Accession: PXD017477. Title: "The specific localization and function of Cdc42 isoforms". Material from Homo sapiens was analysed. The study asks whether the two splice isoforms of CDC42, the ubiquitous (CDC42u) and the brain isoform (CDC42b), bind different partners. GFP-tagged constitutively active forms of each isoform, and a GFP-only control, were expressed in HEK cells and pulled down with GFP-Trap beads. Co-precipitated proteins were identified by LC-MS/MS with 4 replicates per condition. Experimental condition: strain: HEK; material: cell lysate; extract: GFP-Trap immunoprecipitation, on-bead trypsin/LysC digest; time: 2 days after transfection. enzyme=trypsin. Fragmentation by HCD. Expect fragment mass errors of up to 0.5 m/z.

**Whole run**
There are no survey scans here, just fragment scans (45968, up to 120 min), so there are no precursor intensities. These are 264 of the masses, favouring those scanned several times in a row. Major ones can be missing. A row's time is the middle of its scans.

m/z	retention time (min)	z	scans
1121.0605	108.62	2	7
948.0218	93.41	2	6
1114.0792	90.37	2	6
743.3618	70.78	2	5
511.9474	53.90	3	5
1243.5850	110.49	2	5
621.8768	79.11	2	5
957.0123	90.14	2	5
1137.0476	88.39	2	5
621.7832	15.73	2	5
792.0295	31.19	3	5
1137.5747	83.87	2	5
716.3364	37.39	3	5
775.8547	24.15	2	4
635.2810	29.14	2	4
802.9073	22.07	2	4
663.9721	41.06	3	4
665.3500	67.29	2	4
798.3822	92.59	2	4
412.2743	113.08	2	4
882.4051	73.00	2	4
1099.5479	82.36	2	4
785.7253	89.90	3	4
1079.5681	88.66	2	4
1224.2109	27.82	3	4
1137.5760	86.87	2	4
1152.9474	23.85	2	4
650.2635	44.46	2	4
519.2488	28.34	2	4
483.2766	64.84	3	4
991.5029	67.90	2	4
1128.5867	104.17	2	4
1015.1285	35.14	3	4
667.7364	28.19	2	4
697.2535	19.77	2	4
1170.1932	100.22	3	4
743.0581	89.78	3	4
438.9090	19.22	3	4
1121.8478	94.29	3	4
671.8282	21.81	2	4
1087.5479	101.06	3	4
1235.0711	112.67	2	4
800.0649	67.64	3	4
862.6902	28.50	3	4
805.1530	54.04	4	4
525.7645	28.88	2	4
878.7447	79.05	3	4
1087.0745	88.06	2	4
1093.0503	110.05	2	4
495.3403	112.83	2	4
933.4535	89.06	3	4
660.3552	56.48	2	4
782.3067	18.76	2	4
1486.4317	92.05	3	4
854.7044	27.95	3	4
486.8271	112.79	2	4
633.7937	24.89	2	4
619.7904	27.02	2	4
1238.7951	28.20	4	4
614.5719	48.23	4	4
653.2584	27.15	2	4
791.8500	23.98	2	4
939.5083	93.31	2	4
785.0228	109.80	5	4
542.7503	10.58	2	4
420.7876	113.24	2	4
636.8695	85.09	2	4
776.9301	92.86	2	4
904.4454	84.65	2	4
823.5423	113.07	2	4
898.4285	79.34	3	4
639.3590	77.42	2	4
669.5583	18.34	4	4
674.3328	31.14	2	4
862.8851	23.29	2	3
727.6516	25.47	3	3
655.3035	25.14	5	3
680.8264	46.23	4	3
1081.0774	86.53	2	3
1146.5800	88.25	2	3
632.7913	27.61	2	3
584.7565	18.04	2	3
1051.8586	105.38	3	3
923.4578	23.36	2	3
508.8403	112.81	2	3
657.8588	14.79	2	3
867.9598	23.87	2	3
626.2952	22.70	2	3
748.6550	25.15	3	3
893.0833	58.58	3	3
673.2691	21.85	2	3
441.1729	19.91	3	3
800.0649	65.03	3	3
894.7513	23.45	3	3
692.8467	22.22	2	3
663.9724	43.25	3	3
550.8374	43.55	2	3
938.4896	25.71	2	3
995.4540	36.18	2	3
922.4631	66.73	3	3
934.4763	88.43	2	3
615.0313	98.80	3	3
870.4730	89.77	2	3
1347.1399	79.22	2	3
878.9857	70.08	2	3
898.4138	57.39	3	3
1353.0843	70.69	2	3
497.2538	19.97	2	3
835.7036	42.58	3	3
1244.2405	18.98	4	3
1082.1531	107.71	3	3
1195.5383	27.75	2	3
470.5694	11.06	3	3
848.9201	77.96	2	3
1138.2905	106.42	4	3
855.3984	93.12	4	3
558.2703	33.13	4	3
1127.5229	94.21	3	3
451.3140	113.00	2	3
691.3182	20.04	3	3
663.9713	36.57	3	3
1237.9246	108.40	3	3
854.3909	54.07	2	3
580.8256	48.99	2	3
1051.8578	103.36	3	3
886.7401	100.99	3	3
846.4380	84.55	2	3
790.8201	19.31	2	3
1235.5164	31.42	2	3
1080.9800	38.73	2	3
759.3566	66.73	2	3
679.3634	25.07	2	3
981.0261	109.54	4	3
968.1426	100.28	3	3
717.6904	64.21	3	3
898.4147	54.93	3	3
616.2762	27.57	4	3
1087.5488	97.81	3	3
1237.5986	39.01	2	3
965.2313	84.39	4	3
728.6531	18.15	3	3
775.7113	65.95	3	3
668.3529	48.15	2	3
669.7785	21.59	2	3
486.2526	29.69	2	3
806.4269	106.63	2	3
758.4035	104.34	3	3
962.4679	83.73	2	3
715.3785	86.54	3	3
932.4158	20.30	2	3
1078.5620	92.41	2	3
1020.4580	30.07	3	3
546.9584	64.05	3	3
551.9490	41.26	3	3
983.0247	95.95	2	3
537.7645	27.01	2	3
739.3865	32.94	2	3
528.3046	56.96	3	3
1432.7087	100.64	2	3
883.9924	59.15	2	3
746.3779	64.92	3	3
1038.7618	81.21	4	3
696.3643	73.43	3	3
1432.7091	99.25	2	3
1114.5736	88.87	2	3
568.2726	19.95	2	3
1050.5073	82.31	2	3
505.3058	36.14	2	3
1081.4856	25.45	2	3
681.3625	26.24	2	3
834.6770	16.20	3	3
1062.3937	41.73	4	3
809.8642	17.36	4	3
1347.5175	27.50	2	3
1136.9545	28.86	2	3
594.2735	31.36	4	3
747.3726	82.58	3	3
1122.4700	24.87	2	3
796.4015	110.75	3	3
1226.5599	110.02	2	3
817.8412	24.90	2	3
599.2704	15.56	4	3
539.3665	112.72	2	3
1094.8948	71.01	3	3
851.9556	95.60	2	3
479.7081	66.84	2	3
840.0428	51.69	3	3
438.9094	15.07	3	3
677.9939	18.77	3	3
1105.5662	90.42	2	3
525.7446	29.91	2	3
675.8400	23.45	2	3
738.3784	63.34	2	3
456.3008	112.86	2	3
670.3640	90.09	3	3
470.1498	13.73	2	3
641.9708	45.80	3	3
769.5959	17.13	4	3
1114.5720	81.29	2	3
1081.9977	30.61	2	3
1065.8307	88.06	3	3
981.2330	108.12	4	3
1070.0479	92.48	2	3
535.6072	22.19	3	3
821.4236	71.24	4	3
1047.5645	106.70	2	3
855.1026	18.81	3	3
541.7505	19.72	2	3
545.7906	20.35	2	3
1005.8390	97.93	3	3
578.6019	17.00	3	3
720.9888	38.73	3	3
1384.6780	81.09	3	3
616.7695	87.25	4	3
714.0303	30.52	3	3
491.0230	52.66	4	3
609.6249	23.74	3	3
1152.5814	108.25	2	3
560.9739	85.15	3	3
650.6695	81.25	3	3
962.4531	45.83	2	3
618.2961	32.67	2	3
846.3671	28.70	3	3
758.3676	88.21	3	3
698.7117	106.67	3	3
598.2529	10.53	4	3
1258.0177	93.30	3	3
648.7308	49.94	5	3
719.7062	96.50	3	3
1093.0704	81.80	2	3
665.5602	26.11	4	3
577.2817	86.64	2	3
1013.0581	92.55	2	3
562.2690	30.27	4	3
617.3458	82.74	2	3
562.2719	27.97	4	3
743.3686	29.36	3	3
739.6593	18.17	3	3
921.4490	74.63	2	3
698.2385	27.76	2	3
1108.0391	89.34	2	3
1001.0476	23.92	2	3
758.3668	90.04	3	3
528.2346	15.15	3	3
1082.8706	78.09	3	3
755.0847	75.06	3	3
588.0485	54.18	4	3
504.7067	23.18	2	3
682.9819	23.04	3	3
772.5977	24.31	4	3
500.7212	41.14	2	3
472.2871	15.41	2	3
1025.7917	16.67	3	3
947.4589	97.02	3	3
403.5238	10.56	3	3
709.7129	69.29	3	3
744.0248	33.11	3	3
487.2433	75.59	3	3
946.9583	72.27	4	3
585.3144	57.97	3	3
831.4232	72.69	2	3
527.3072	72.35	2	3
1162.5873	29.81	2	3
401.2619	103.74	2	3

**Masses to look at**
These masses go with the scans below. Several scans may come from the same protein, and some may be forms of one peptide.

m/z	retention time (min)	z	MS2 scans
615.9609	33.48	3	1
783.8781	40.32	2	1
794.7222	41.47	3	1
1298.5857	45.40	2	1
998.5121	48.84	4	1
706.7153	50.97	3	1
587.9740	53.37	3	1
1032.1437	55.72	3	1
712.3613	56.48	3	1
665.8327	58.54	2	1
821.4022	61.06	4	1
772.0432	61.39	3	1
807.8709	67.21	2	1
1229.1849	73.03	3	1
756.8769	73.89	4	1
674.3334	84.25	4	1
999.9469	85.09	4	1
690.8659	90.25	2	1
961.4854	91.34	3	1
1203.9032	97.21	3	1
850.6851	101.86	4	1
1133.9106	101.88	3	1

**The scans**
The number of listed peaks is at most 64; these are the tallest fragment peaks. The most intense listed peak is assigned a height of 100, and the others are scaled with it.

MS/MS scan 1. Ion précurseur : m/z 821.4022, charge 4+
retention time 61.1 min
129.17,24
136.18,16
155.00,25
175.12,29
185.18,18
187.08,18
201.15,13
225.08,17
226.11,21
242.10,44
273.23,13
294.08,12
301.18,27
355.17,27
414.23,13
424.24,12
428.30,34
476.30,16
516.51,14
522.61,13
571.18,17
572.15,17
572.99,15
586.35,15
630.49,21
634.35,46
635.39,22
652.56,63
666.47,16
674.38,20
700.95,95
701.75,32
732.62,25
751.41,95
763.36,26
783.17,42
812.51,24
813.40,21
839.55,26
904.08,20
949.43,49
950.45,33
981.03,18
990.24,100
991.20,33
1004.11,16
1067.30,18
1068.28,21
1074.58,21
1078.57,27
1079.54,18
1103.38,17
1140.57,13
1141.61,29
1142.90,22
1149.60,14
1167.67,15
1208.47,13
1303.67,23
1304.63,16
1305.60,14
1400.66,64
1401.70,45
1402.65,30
Candidate: HYLSEELRLPPQTLEGDPGAEGEEGTTTVR at M+1
Confidence: 70%
Not ruled out: HYLSEELRLPPQ(+0.98)TLEGDPGAEGEEGTTTVR (10%)
Source protein: 7SK snRNA methylphosphate capping enzyme (MEPCE, Q7L2J0), if the peptide is right
Annotation (top candidate): y(1) +R at 175.12, y(4) +TTV at 476.30, y(6) +GT at 634.35, y(7) +E at 763.36, y(9) +GE at 949.43, y(10) +E at 1078.57, y(11) +A at 1149.60, y(13) +PG at 1303.67, y(13)^2+ at 652.56, b(2) +HY at 301.18, b(3) +L at 414.23, b(9) at 1141.61, b(12)^2+ +PPQ at 732.62, b(13)^2+ +T at 783.17, b(14)^2+ +L at 839.55, b(15)^2+ +E at 904.08, b(17)^2+ +GD at 990.24, b(19)^2+ +PG at 1067.30, y(14)-H2O at 1400.66, b(17)-H2O^2+ at 981.03, a(2) at 273.23, immonium Y at 136.18, y(6) M+1 at 635.39, y(9) M+1 at 950.45, y(10) M+1 at 1079.54, y(13) M+1 at 1304.63, y(14)-H2O M+1 at 1401.70

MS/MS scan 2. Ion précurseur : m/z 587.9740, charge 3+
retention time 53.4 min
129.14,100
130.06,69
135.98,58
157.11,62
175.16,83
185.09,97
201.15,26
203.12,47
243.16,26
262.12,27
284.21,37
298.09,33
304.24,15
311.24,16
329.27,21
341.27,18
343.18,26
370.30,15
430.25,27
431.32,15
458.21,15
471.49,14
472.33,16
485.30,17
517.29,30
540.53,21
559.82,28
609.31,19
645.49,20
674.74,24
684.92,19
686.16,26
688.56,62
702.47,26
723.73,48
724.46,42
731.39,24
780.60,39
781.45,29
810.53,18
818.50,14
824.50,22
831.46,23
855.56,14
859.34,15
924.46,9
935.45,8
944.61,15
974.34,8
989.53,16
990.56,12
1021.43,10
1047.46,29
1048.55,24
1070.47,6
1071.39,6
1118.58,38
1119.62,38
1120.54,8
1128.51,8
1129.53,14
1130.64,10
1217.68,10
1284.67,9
Candidate: TTLASAVACLEGKSPGEK
Confidence: 90%
Source protein: BRCA1-associated protein (BRAP, Q7Z569)
Annotation: y(4) at 430.25, y(5) +S at 517.29, y(7) +GK at 702.47, y(8) +E at 831.46, y(9) +L at 944.61, y(10) +C at 1047.46, y(11) +A at 1118.58, y(12) +V at 1217.68, y(12)^2+ at 609.31, y(14)^2+ +SA at 688.56, y(15)^2+ +A at 723.73, y(16)^2+ +L at 780.60, b(2) +TT at 203.12, b(9) at 818.50, y(1)-H2O at 129.14, b(2)-H2O at 185.09, a(2) at 175.16, y(10) M+1 at 1048.55

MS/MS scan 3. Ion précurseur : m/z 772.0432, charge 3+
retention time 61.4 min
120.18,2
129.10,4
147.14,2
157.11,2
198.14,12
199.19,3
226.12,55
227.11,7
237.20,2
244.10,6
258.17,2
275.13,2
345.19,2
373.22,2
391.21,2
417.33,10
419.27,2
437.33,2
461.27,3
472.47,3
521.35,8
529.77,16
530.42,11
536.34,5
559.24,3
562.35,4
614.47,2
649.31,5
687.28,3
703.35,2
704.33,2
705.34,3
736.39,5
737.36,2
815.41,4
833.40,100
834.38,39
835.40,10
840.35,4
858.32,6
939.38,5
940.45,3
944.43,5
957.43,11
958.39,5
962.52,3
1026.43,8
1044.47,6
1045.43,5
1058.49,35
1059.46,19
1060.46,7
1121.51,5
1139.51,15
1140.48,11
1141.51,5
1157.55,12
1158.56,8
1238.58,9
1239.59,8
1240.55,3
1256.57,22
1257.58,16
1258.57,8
Candidate: ENFCNIHVSLVPQPSSTGEQK
Confidence: 90%
Source protein: CTP synthase 1 (CTPS1, P17812)
Annotation: y(1) +K at 147.14, y(2) +Q at 275.13, y(4) +GE at 461.27, y(5) +T at 562.35, y(6) +S at 649.31, y(7) +S at 736.39, y(8) +P at 833.40, y(8)^2+ at 417.33, y(10) +PQ at 1058.49, y(10)^2+ at 529.77, y(18)^2+ at 962.52, b(2) +EN at 244.10, b(3) +F at 391.21, b(7) at 858.32, b(8) +V at 957.43, b(9) +S at 1044.47, b(11) +LV at 1256.57, y(1)-H2O at 129.10, y(2)-NH3 at 258.17, y(8)-H2O at 815.41, y(9)-NH3 at 944.43, b(2)-H2O at 226.12, b(3)-H2O at 373.22, b(7)-H2O at 840.35, b(8)-H2O at 939.38, b(9)-H2O at 1026.43, b(10)-H2O at 1139.51, b(11)-H2O at 1238.58, y(11) or b(10) at 1157.55, y(7) M+1 at 737.36, y(8) M+1 at 834.38, b(8) M+1 at 958.39, b(9) M+1 at 1045.43, y(10) M+1 at 1059.46, b(10)-H2O M+1 at 1140.48, b(11)-H2O M+1 at 1239.59, b(11) M+1 at 1257.58

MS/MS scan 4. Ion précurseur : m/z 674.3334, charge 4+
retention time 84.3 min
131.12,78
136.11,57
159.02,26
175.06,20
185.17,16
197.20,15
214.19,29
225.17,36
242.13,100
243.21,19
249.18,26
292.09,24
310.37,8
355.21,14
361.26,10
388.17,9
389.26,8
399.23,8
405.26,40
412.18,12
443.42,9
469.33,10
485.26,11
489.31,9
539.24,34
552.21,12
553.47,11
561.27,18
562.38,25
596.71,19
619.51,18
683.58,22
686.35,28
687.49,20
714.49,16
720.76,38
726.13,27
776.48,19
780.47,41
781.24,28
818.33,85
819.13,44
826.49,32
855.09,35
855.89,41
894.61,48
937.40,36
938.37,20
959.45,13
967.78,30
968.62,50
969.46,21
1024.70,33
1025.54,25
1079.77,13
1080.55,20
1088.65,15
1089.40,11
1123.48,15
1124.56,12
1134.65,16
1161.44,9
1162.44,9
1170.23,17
Candidate: LQLYQLFHYLNHWNHFGSGYR at M+1
Confidence: 65%
Not ruled out: LQLYQLFHYLN(+0.98)HWNHFGSGYR (15%)
Source protein: Ketosamine-3-kinase (FN3KRP, Q9HA64), if the peptide is right
Annotation (top candidate): y(1) +R at 175.06, y(5) at 539.24, y(6) +F at 686.35, y(7)^2+ +H at 412.18, y(8) +N at 937.40, y(8)^2+ at 469.33, y(9) +W at 1123.48, y(9)^2+ at 562.38, y(14)^2+ at 894.61, y(14)^3+ at 596.71, y(15)^2+ +F at 967.78, y(16)^2+ +L at 1024.70, y(16)^3+ at 683.58, y(17)^2+ +Q at 1088.65, y(17)^3+ at 726.13, y(18)^3+ +Y at 780.47, y(19)^3+ +L at 818.33, b(2) +LQ at 242.13, b(3) +L at 355.21, a(2) at 214.19, immonium Y at 136.11, immonium W at 159.02, y(8) M+1 at 938.37, y(9) M+1 at 1124.56

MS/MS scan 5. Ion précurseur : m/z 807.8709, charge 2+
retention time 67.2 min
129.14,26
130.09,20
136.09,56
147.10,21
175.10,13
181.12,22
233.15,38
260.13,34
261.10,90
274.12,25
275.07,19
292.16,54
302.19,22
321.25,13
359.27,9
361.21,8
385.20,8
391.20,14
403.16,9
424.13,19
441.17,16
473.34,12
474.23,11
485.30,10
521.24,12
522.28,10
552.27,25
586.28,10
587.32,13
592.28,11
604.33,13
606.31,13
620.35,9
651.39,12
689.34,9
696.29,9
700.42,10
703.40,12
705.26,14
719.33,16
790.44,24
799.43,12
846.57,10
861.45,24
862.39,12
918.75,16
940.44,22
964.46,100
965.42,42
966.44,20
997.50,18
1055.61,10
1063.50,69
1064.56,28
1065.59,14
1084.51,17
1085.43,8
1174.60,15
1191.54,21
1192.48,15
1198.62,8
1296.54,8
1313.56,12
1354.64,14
Candidate: MEYQVCAADMNVLK
Confidence: 90%
Source protein: Threonine synthase-like 1 (THNSL1, Q8IYQ7)
Annotation: y(1) +K at 147.10, y(2) +L at 260.13, y(3) +V at 359.27, y(4) +N at 473.34, y(5) +M at 604.33, y(6) +D at 719.33, y(7) +A at 790.44, y(8) +A at 861.45, y(9) +C at 964.46, y(10) +V at 1063.50, y(11) +Q at 1191.54, y(12) +Y at 1354.64, b(2) +ME at 261.10, b(3) +Y at 424.13, b(4) +Q at 552.27, b(5) +V at 651.39, y(1)-H2O at 129.14, y(5)-H2O at 586.28, a(2) at 233.15, y(5)-NH3 or y(11)-H2O^2+ at 587.32, immonium Y at 136.09, y(8) M+1 at 862.39, y(9) M+1 at 965.42, y(10) M+1 at 1064.56, y(11) M+1 at 1192.48

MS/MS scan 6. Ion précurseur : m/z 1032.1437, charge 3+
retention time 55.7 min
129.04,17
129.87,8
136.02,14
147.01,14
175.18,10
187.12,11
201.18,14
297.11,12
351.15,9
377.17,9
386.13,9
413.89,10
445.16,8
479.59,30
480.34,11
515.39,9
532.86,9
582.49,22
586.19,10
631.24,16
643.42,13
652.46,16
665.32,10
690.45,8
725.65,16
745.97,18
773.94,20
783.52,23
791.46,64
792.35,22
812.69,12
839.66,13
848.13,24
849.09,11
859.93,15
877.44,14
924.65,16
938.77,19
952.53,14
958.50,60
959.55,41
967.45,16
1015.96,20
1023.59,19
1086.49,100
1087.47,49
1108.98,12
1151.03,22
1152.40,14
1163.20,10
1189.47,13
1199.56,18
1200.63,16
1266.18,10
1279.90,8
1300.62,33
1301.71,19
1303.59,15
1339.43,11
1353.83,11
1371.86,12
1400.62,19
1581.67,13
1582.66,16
Candidate: MRVQDDGGSDQNYDIVTIGAPAAHCQGFK at M+1
Confidence: 90%
Source protein: Inositol polyphosphate-4-phosphatase type I A (INPP4A, Q96PE3)
Annotation: y(1) +K at 147.01, y(3) +GF at 351.15, y(9) at 958.50, y(11) +GA at 1086.49, y(12) +I at 1199.56, y(13) +T at 1300.62, y(21)^3+ at 745.97, b(11) at 1189.47, b(12) +N at 1303.59, b(12)^2+ at 652.46, b(14) +YD at 1581.67, b(14)^2+ at 791.46, b(15)^2+ +I at 848.13, b(22)^2+ at 1152.40, b(27)^2+ at 1400.62, y(1)-H2O at 129.04, y(10)^2+ or b(4) at 515.39, immonium Y at 136.02, y(9) M+1 at 959.55, y(11) M+1 at 1087.47, y(12) M+1 at 1200.63, y(13) M+1 at 1301.71

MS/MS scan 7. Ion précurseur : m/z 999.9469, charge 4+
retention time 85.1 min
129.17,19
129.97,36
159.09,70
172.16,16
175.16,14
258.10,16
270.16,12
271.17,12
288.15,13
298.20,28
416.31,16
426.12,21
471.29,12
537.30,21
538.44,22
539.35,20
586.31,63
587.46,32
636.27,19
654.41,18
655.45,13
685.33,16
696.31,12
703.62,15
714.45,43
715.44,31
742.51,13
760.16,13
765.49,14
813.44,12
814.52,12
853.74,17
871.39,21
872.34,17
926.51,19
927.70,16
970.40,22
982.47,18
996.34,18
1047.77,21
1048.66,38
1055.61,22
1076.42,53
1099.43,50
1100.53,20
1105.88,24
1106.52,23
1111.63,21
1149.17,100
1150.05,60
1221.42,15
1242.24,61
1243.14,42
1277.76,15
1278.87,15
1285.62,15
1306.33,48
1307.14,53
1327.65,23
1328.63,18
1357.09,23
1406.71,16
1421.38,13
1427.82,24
Candidate: MRNPWGEVEWTGAWSDSSSEWNNVDPYERDQLR
Confidence: 99%
Source protein: Calpain-1 catalytic subunit (CAPN1, P07384)
Annotation: y(1) +R at 175.16, y(3) +QL at 416.31, y(8) at 1076.42, y(17)^2+ at 1047.77, y(18)^2+ +D at 1105.88, y(19)^2+ +S at 1149.17, y(20)^2+ +W at 1242.24, y(21)^2+ +A at 1277.76, y(22)^2+ +G at 1306.33, y(23)^2+ +T at 1357.09, b(5) at 685.33, b(7) +GE at 871.39, b(8) +V at 970.40, b(9) +E at 1099.43, b(10) +W at 1285.62, a(4) at 471.29, y(2)-H2O or b(2)-H2O at 270.16, y(2) or b(2) at 288.15, immonium W at 159.09, b(9) M+1 at 1100.53

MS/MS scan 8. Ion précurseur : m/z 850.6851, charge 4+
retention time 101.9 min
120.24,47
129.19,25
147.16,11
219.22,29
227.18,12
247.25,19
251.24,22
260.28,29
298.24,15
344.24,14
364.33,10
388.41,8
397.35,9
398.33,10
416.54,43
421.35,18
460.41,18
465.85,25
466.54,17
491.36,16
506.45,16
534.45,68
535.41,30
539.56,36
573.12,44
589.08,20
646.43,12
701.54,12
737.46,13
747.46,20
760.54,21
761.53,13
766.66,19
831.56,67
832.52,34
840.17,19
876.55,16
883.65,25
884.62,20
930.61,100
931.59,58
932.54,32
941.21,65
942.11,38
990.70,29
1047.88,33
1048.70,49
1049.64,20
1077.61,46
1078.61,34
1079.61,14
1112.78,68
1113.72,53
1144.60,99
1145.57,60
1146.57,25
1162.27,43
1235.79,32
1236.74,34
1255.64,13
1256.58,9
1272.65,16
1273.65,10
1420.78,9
Candidate: LHLGIPEAVFVEDVDSFMKQPGNETADTVLK
Confidence: 99%
Source protein: Prefoldin subunit 3 (VBP1, P61758)
Annotation: y(1) +K at 147.16, y(2) +L at 260.28, y(4) +TV at 460.41, y(6) +AD at 646.43, y(7) +T at 747.46, y(8) +E at 876.55, y(11) +PGN at 1144.60, y(11)^2+ at 573.12, y(12) +Q at 1272.65, y(14)^2+ +MK at 766.66, y(15)^2+ +F at 840.17, y(16)^2+ +S at 883.65, y(17)^2+ +D at 941.21, y(20)^2+ +EDV at 1112.78, y(21)^2+ +V at 1162.27, y(22)^2+ +F at 1235.79, b(2) +LH at 251.24, b(3) +L at 364.33, b(4) +G at 421.35, b(5) +I at 534.45, b(7) +PE at 760.54, b(8) +A at 831.56, b(8)^2+ at 416.54, b(9) +V at 930.61, b(9)^2+ at 465.85, b(10) +F at 1077.61, b(10)^2+ at 539.56, b(11)^2+ +V at 589.08, b(13) +ED at 1420.78, y(1)-H2O at 129.19, y(12)-NH3 at 1255.64, a(5) at 506.45, y(9) or y(18)^2+ at 990.70, immonium F at 120.24, b(5) M+1 at 535.41, b(7) M+1 at 761.53, b(8) M+1 at 832.52, b(9) M+1 at 931.59, b(10) M+1 at 1078.61, y(11) M+1 at 1145.57, y(12)-NH3 M+1 at 1256.58, y(12) M+1 at 1273.65

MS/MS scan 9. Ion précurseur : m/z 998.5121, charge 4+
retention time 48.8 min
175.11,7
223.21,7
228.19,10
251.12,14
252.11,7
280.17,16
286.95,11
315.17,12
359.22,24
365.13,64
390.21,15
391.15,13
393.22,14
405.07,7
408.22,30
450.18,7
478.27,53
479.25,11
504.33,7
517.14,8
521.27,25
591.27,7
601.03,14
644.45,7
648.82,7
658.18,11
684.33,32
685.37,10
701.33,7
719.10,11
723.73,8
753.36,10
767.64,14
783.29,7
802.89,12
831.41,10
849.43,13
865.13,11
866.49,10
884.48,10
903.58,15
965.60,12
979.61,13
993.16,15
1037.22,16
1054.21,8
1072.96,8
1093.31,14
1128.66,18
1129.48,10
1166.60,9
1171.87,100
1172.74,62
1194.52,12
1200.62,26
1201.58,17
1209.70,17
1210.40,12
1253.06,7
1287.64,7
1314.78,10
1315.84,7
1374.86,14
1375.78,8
Candidate: INHLPAETRQEIQEGQINIAMASASSPASSGGSGKLPSR at M+1
Confidence: 80%
Not ruled out: INHLPAETRQEIQEGQIN(+0.98)IAMASASSPASSGGSGKLPSR (5%)
Source protein: BRCA1-associated protein (BRAP, Q7Z569)
Annotation (top candidate): y(1) +R at 175.11, y(3) +PS at 359.22, y(13) at 1200.62, y(13)^2+ at 601.03, y(14) +S at 1287.64, y(14)^2+ at 644.45, y(20)^2+ at 903.58, y(35)^3+ at 1171.87, b(2) +IN at 228.19, b(3) +H at 365.13, b(4) +L at 478.27, b(17)^2+ at 979.61, b(19)^2+ +NI at 1093.31, b(21)^2+ +AM at 1194.52, b(23)^3+ +AS at 849.43, a(4) at 450.18, b(20)^2+ or y(24)-H2O^2+ at 1128.66, b(4) M+1 at 479.25, y(13) M+1 at 1201.58

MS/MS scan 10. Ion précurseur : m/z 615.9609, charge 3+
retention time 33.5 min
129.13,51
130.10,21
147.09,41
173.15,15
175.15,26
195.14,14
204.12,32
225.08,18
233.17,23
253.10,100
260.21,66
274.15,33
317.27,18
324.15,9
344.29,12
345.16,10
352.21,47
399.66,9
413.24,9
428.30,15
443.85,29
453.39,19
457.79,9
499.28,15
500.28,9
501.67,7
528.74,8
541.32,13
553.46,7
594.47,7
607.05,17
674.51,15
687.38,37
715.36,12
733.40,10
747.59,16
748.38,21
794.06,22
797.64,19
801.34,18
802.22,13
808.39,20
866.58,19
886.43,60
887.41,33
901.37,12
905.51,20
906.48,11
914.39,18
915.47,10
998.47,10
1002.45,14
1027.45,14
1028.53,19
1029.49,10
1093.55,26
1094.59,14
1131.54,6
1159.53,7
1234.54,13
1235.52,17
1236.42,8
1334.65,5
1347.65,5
Candidate: DHVFLCEGEEPKSDLK
Confidence: 90%
Source protein: Jupiter microtubule associated homolog 2 (JPT2, Q9H910)
Annotation: y(1) +K at 147.09, y(2) +L at 260.21, y(6) at 687.38, y(6)^2+ at 344.29, y(9) +GEE at 1002.45, y(9)^2+ at 501.67, y(10) +E at 1131.54, y(11) +C at 1234.54, y(12) +L at 1347.65, y(12)^2+ at 674.51, y(14)^2+ +VF at 797.64, b(2) +DH at 253.10, b(3) +V at 352.21, b(4) +F at 499.28, b(6) +LC at 715.36, b(8) +EG at 901.37, b(10) +EE at 1159.53, b(14)^2+ at 794.06, y(1)-H2O at 129.13, b(5)-H2O at 594.47, a(2) at 225.08, a(3) at 324.15

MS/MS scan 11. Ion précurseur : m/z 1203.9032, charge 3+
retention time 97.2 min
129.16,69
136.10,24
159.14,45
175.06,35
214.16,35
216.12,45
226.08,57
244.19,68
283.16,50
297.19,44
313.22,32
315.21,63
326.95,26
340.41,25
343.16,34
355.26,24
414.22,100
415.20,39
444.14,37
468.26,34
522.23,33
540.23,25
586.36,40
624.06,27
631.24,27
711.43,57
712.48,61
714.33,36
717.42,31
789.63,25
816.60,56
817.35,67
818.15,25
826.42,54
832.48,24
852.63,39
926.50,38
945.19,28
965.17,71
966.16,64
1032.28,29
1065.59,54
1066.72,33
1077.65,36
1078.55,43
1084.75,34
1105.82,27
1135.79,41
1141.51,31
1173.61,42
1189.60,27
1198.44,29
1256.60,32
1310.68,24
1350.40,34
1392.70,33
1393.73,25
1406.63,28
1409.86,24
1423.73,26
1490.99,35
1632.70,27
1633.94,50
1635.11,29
Candidate: unknown

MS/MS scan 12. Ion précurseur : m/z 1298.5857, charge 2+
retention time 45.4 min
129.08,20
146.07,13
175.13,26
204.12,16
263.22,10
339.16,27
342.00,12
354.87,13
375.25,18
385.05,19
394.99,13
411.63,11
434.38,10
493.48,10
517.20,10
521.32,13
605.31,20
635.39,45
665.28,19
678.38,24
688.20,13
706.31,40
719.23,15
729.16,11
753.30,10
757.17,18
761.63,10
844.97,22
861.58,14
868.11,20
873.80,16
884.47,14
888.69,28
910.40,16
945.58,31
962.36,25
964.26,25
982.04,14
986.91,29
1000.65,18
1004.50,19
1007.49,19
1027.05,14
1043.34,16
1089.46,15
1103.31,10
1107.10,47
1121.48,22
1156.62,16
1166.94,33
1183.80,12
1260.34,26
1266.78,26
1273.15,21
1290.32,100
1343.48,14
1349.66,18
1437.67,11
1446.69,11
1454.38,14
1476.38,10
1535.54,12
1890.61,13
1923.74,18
Candidate: VFHHNAWDNVEWSEEQAAAAER
Confidence: 99%
Source protein: tRNA N(3)-cytidine methyltransferase METTL2A (METTL2A, Q96IZ6) (or a close relative)
Annotation: y(1) +R at 175.13, y(3) +AE at 375.25, y(5) +AA at 517.20, y(16)^2+ at 945.58, y(19)^2+ +HNA at 1107.10, b(4) at 521.32, b(5) +N at 635.39, b(6) +A at 706.31, b(8) +WD at 1007.49, b(9) +N at 1121.48, b(11) +VE at 1349.66, b(12) +W at 1535.54, a(6) at 678.38

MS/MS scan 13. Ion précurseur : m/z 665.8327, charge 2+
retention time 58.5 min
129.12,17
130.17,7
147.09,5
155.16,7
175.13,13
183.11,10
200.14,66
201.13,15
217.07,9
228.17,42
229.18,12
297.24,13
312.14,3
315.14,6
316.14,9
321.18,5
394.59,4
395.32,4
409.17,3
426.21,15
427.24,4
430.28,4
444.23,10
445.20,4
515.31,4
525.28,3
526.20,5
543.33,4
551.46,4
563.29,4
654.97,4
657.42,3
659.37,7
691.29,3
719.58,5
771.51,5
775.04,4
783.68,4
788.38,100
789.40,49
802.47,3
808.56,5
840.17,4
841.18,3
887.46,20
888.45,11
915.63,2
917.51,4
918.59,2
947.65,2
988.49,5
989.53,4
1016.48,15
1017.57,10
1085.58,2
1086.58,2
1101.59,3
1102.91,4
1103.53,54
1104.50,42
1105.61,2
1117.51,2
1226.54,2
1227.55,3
Candidate: NLSEVPQCVWR
Confidence: 90%
Source protein: Leucine-rich repeat-containing protein 40 (LRRC40, Q9H9A6)
Annotation: y(1) +R at 175.13, y(4) +CVW at 563.29, y(5) +Q at 691.29, y(6) +P at 788.38, y(7) +V at 887.46, y(8) +E at 1016.48, y(9) +S at 1103.53, b(2) +NL at 228.17, b(3) +S at 315.14, b(4) +E at 444.23, b(5) +V at 543.33, y(9)-H2O at 1085.58, b(3)-H2O at 297.24, b(4)-H2O at 426.21, b(5)-H2O at 525.28, b(5)-NH3 at 526.20, a(2) at 200.14, a(5) at 515.31, b(4) M+1 at 445.20, y(6) M+1 at 789.40, y(7) M+1 at 888.45, y(8) M+1 at 1017.57, y(9) M+1 at 1104.50

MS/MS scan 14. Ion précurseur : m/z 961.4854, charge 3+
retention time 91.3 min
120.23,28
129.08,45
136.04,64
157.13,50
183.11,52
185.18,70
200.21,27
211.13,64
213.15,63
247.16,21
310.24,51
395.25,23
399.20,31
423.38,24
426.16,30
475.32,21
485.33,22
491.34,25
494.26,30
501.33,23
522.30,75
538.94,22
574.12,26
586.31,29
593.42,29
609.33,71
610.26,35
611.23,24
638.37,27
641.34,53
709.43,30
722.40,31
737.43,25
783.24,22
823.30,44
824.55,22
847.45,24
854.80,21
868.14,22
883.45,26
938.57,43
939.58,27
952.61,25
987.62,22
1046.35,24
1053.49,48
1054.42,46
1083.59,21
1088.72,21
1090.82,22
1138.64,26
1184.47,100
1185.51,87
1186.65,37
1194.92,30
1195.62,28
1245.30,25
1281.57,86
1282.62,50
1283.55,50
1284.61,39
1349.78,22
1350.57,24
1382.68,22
Candidate: AIPLVLVSGNHDIGNTPTAETVEEFCR
Confidence: 90%
Source protein: Serine/threonine-protein phosphatase CPPED1 (CPPED1, Q9BRF8)
Annotation: y(3)^2+ +FCR at 213.15, y(7) at 883.45, y(10) +TAE at 1184.47, y(11) +P at 1281.57, y(11)^2+ at 641.34, y(12) +T at 1382.68, y(21)^2+ at 1138.64, y(22)^2+ +L at 1194.92, y(24)^3+ +LV at 868.14, y(25)^2+ +P at 1349.78, b(2) +AI at 185.18, b(4) +PL at 395.25, b(5) +V at 494.26, b(12)^2+ at 609.33, a(2) or y(1)-H2O at 157.13, y(9) or b(11)-H2O at 1083.59, immonium F at 120.23, y(10) M+1 at 1185.51, y(11) M+1 at 1282.62

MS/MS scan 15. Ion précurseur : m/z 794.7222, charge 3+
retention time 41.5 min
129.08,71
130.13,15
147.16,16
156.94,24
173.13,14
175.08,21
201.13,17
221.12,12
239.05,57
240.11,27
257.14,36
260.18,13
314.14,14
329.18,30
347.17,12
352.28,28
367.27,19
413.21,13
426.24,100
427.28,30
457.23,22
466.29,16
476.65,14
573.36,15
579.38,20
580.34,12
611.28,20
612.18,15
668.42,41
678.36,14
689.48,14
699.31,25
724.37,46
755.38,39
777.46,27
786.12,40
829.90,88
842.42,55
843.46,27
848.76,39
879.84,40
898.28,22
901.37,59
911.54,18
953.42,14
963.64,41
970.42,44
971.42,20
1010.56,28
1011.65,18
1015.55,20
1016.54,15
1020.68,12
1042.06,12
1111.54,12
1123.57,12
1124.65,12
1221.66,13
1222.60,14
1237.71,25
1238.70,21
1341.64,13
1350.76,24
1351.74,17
Candidate: SLQQPGLPSQSCSVQSSGGQPPGR
Confidence: 90%
Source protein: CREB-regulated transcription coactivator 2 (CRTC2, Q53ET0)
Annotation: y(1) +R at 175.08, y(4) +PPG at 426.24, y(7) +GGQ at 668.42, y(8) +S at 755.38, y(9) +S at 842.42, y(10) +Q at 970.42, y(17)^2+ at 829.90, y(20)^2+ +PGL at 963.64, b(2) +SL at 201.13, b(4) +QQ at 457.23, b(7) +PGL at 724.37, b(11) at 1123.57, y(10)-NH3 at 953.42, a(2) at 173.13, y(3) or b(3) at 329.18, y(6) or b(6) at 611.28, y(4) M+1 at 427.28, y(9) M+1 at 843.46, y(10) M+1 at 971.42

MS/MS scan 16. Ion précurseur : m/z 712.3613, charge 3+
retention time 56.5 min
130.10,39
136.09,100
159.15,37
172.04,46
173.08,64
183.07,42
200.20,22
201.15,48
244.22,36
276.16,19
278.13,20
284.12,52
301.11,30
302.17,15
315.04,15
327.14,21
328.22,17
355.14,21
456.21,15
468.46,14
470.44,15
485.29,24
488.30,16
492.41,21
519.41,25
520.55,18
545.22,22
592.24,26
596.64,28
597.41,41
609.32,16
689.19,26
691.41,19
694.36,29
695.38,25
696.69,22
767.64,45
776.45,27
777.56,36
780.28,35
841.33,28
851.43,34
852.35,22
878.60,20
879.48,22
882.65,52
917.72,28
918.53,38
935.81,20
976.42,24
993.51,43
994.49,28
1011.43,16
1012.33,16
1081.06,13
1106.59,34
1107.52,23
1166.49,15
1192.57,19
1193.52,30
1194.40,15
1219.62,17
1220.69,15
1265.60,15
Candidate: GNEATEGSGLLLNSTGDLMKK
Confidence: 99%
Source protein: Zinc finger FYVE domain-containing protein 9 (ZFYVE9, O95405)
Annotation: y(4) at 519.41, y(6) +GD at 691.41, y(8) +ST at 879.48, y(9) +N at 993.51, y(10) +L at 1106.59, y(11) +L at 1219.62, y(15)^2+ at 767.64, y(17)^2+ +TE at 882.65, b(2) +GN at 172.04, b(3) +E at 301.11, y(9)-NH3 at 976.42, b(3)-NH3 at 284.12, b(4)-NH3 at 355.14, b(5)-NH3 at 456.21, b(11)-H2O at 1011.43, y(9) M+1 at 994.49, y(10) M+1 at 1107.52, y(11) M+1 at 1220.69

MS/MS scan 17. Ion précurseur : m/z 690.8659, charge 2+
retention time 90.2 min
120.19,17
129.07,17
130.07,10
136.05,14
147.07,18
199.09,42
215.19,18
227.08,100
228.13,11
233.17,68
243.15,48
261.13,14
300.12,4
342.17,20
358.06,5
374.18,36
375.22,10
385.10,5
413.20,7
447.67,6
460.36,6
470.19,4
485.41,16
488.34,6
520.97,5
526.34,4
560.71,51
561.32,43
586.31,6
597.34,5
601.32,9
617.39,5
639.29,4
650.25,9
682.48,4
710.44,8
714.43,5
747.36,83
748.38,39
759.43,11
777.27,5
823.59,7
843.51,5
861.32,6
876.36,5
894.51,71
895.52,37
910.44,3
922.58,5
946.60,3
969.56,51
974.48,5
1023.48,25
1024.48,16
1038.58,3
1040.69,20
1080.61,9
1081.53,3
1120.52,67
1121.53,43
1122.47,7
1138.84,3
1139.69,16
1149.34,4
Candidate: FLPEFPSCSLLK
Confidence: 90%
Source protein: Leucine-rich repeat-containing protein 40 (LRRC40, Q9H9A6)
Annotation: y(1) +K at 147.07, y(4) +SLL at 460.36, y(6) +SC at 650.25, y(7) +P at 747.36, y(7)^2+ at 374.18, y(8) +F at 894.51, y(8)^2+ at 447.67, y(9) +E at 1023.48, y(10) +P at 1120.52, y(10)^2+ at 560.71, b(2) +FL at 261.13, b(3) +P at 358.06, y(1)-H2O at 129.07, y(8)-H2O at 876.36, b(2)-H2O at 243.15, b(4)-NH3 at 470.19, a(2) at 233.17, y(7) M+1 at 748.38, y(8) M+1 at 895.52, y(9) M+1 at 1024.48

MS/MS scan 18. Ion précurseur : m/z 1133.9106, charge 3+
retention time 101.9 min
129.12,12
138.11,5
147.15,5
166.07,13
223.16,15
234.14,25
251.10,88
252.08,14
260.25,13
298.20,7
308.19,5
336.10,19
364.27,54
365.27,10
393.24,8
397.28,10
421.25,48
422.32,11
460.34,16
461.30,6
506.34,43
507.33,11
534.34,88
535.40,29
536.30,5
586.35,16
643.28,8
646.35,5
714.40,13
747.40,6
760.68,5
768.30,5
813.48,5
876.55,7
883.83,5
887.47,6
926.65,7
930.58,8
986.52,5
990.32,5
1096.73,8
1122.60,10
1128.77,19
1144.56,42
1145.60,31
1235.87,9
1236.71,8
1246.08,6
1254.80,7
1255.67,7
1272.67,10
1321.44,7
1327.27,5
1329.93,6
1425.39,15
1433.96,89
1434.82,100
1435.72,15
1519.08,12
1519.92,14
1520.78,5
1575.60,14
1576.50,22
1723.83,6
The same neutral mass as scan 8, at another charge and at about the same time. Shared peaks include scan 8's y(2), y(4), y(6), y(7), y(8), y(11), y(12) and y(22)^2+.
Candidate: LHLGIPEAVFVEDVDSFMKQPGNETADTVLK
Confidence: 99%
Source protein: Prefoldin subunit 3 (VBP1, P61758)
Annotation: y(1) +K at 147.15, y(2) +L at 260.25, y(4) +TV at 460.34, y(6) +AD at 646.35, y(7) +T at 747.40, y(8) +E at 876.55, y(11) +PGN at 1144.56, y(12) +Q at 1272.67, y(22)^2+ at 1235.87, y(26)^2+ at 1433.96, y(28)^2+ +GI at 1519.08, y(29)^2+ +L at 1575.60, b(2) +LH at 251.10, b(3) +L at 364.27, b(4) +G at 421.25, b(5) +I at 534.34, b(9) at 930.58, b(14) at 1519.92, b(20)^2+ at 1128.77, b(24)^2+ at 1327.27, y(1)-H2O at 129.12, b(2)-NH3 at 234.14, b(8)-H2O at 813.48, a(2) at 223.16, a(4) at 393.24, a(5) at 506.34, b(3) M+1 at 365.27, b(4) M+1 at 422.32, y(4) M+1 at 461.30, b(5) M+1 at 535.40, y(11) M+1 at 1145.60, b(14) M+1 at 1520.78

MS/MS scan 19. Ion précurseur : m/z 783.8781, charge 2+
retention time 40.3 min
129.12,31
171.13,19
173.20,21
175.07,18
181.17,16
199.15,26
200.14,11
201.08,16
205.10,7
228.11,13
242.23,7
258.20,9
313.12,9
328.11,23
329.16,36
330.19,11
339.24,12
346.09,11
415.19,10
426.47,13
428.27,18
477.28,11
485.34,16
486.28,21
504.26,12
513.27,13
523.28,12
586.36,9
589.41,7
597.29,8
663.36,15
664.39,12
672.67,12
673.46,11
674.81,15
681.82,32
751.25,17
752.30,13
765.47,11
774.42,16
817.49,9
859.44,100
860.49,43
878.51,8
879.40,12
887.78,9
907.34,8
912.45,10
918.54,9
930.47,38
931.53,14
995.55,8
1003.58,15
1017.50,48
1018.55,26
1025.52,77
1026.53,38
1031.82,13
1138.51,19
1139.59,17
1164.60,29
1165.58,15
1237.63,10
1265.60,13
Candidate: TCPTFSAPVGESATAK
Confidence: 90%
Source protein: Fidgetin-like protein 1 (FIGNL1, Q6PIW4)
Annotation: y(5) at 477.28, y(7) +GE at 663.36, y(9) +PV at 859.44, y(10) +A at 930.47, y(11) +S at 1017.50, y(12) +F at 1164.60, y(13) +T at 1265.60, y(14)^2+ +P at 681.82, b(2) +TC at 205.10, y(1)-H2O at 129.12, y(2)-NH3 at 201.08, y(6)-NH3 at 589.41, y(10)-H2O at 912.45, y(9) M+1 at 860.49, y(10) M+1 at 931.53, y(11) M+1 at 1018.55, y(12) M+1 at 1165.58

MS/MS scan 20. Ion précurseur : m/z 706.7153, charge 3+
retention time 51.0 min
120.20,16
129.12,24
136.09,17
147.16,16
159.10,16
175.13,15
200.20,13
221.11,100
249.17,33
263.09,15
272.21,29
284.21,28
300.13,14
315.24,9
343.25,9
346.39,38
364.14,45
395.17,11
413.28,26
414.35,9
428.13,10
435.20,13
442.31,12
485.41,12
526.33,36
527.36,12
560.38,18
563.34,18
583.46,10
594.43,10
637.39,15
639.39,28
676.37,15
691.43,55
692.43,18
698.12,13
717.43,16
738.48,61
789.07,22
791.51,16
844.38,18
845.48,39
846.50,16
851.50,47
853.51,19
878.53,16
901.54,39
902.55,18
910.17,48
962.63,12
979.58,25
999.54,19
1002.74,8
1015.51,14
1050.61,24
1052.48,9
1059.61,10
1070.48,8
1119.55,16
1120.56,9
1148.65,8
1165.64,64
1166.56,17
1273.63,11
Candidate: SDPKLPDDTTFPLPPPRPK
Confidence: 95%
Source protein: ADP-ribosylation factor-binding protein GGA1 (GGA1, Q9UJY5)
Annotation: y(1) +K at 147.16, y(4)^2+ +PRP at 249.17, y(5) +P at 594.43, y(6) +P at 691.43, y(6)^2+ at 346.39, y(8) +PL at 901.54, y(16)^2+ at 910.17, b(3) +SDP at 300.13, b(4) +K at 428.13, b(9)^2+ at 485.41, b(10) +T at 1070.48, y(1)-H2O at 129.12, b(10)-H2O at 1052.48, a(2) at 175.13, a(3) at 272.21, immonium F at 120.20, y(6) M+1 at 692.43, y(8) M+1 at 902.55

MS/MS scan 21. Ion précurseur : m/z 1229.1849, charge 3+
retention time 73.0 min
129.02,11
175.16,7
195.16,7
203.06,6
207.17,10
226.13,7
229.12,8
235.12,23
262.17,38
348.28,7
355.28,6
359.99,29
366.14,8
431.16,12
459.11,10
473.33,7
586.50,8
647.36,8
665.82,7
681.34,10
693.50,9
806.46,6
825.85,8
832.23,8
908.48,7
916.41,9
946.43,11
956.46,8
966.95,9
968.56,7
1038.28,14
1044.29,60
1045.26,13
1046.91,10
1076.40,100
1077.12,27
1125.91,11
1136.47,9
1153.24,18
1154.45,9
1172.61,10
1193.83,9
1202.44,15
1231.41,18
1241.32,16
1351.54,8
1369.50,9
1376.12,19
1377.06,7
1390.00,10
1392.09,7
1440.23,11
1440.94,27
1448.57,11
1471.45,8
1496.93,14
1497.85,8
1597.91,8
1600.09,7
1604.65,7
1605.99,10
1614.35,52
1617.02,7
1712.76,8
Candidate: LDMVPHLETDMMQGGVYGSGGERYDSYESCDSR at M+1
Confidence: 60%
Not ruled out: LDMVPHLETDMMQ[+0.9840]GGVYGSGGERYDSYESCDSR (30%)
Source protein: A-kinase anchor protein 8-like (AKAP8L, Q9ULX6)
Annotation (top candidate): y(1) +R at 175.16, y(2) +S at 262.17, y(8) at 946.43, y(19)^2+ at 1044.29, y(21)^2+ +QG at 1136.47, y(22)^2+ +M at 1202.44, y(26)^2+ at 1440.23, y(27)^2+ +L at 1496.93, y(29)^3+ +PH at 1076.40, b(2) +LD at 229.12, b(4) +MV at 459.11, b(6) +PH at 693.50, b(7) +L at 806.46, b(22)^2+ at 1153.24, b(23)^2+ +R at 1231.41, y(29)-H2O^2+ at 1604.65, a(4) at 431.16

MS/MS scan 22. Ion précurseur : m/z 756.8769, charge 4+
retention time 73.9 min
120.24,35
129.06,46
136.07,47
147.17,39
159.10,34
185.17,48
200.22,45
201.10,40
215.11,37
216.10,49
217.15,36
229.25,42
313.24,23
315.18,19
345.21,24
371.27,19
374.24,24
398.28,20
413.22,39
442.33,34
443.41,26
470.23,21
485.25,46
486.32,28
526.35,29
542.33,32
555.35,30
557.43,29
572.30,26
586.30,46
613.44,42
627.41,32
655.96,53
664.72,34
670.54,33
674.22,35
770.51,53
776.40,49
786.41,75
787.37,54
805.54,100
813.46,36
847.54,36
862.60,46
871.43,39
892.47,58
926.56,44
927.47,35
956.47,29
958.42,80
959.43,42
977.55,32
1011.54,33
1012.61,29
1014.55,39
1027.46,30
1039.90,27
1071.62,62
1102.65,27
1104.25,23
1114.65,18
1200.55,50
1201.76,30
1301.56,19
Candidate: RLEASDGGLDSAELAAELGMEHQ(+0.98)AVVGAVK
Confidence: 75%
Source protein: Phenylalanine--tRNA ligase alpha subunit (FARSA, Q9Y285), if the peptide is right
Annotation: y(1) +K at 147.17, y(4) +GAV at 374.24, y(6) +VV at 572.30, y(13)^2+ at 670.54, y(15)^2+ +AE at 770.51, y(17)^2+ +LA at 862.60, b(3)^2+ +RLE at 200.22, b(4) +A at 470.23, b(5) +S at 557.43, b(8) +DGG at 786.41, b(10) +LD at 1014.55, b(13) +SAE at 1301.56, a(3) at 371.27, a(1) or y(1)-H2O at 129.06

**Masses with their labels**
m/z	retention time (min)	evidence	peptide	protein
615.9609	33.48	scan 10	DHVFLCEGEEPKSDLK	JPT2
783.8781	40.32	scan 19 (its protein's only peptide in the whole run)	TCPTFSAPVGESATAK	FIGNL1 (rests on one peptide)
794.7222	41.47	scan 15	SLQQPGLPSQSCSVQSSGGQPPGR	CRTC2
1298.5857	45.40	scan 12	VFHHNAWDNVEWSEEQAAAAER	METTL2A (or a close relative)
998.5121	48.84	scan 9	INHLPAETRQEIQEGQINIAMASASSPASSGGSGKLPSR at M+1 (uncertain)	BRAP
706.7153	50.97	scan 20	SDPKLPDDTTFPLPPPRPK	GGA1
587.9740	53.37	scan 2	TTLASAVACLEGKSPGEK	BRAP
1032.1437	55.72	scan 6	MRVQDDGGSDQNYDIVTIGAPAAHCQGFK at M+1	INPP4A
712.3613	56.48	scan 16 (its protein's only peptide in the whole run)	GNEATEGSGLLLNSTGDLMKK	ZFYVE9 (rests on one peptide)
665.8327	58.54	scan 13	NLSEVPQCVWR	LRRC40
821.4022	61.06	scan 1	HYLSEELRLPPQTLEGDPGAEGEEGTTTVR at M+1 (uncertain)	MEPCE, if the peptide is right
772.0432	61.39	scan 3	ENFCNIHVSLVPQPSSTGEQK	CTPS1
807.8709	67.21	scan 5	MEYQVCAADMNVLK	THNSL1
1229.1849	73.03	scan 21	LDMVPHLETDMMQGGVYGSGGERYDSYESCDSR at M+1 (uncertain)	AKAP8L
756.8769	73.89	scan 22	RLEASDGGLDSAELAAELGMEHQ(+0.98)AVVGAVK (uncertain)	FARSA, if the peptide is right
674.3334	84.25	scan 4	LQLYQLFHYLNHWNHFGSGYR at M+1 (uncertain)	FN3KRP, if the peptide is right
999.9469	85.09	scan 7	MRNPWGEVEWTGAWSDSSSEWNNVDPYERDQLR	CAPN1
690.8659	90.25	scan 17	FLPEFPSCSLLK	LRRC40
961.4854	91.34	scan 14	AIPLVLVSGNHDIGNTPTAETVEEFCR	CPPED1
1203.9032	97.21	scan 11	unknown	-
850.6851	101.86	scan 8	LHLGIPEAVFVEDVDSFMKQPGNETADTVLK	VBP1
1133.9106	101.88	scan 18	LHLGIPEAVFVEDVDSFMKQPGNETADTVLK	VBP1

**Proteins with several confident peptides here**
- Scans 2 and 9: 2 peptides of BRCA1-associated protein (BRAP, Q7Z569). These scans cover residues 39-56 and 546-584 of its 592 residues.
- Scans 13 and 17: 2 peptides of Leucine-rich repeat-containing protein 40 (LRRC40, Q9H9A6). These scans cover residues 47-57 and 257-268 of its 602 residues.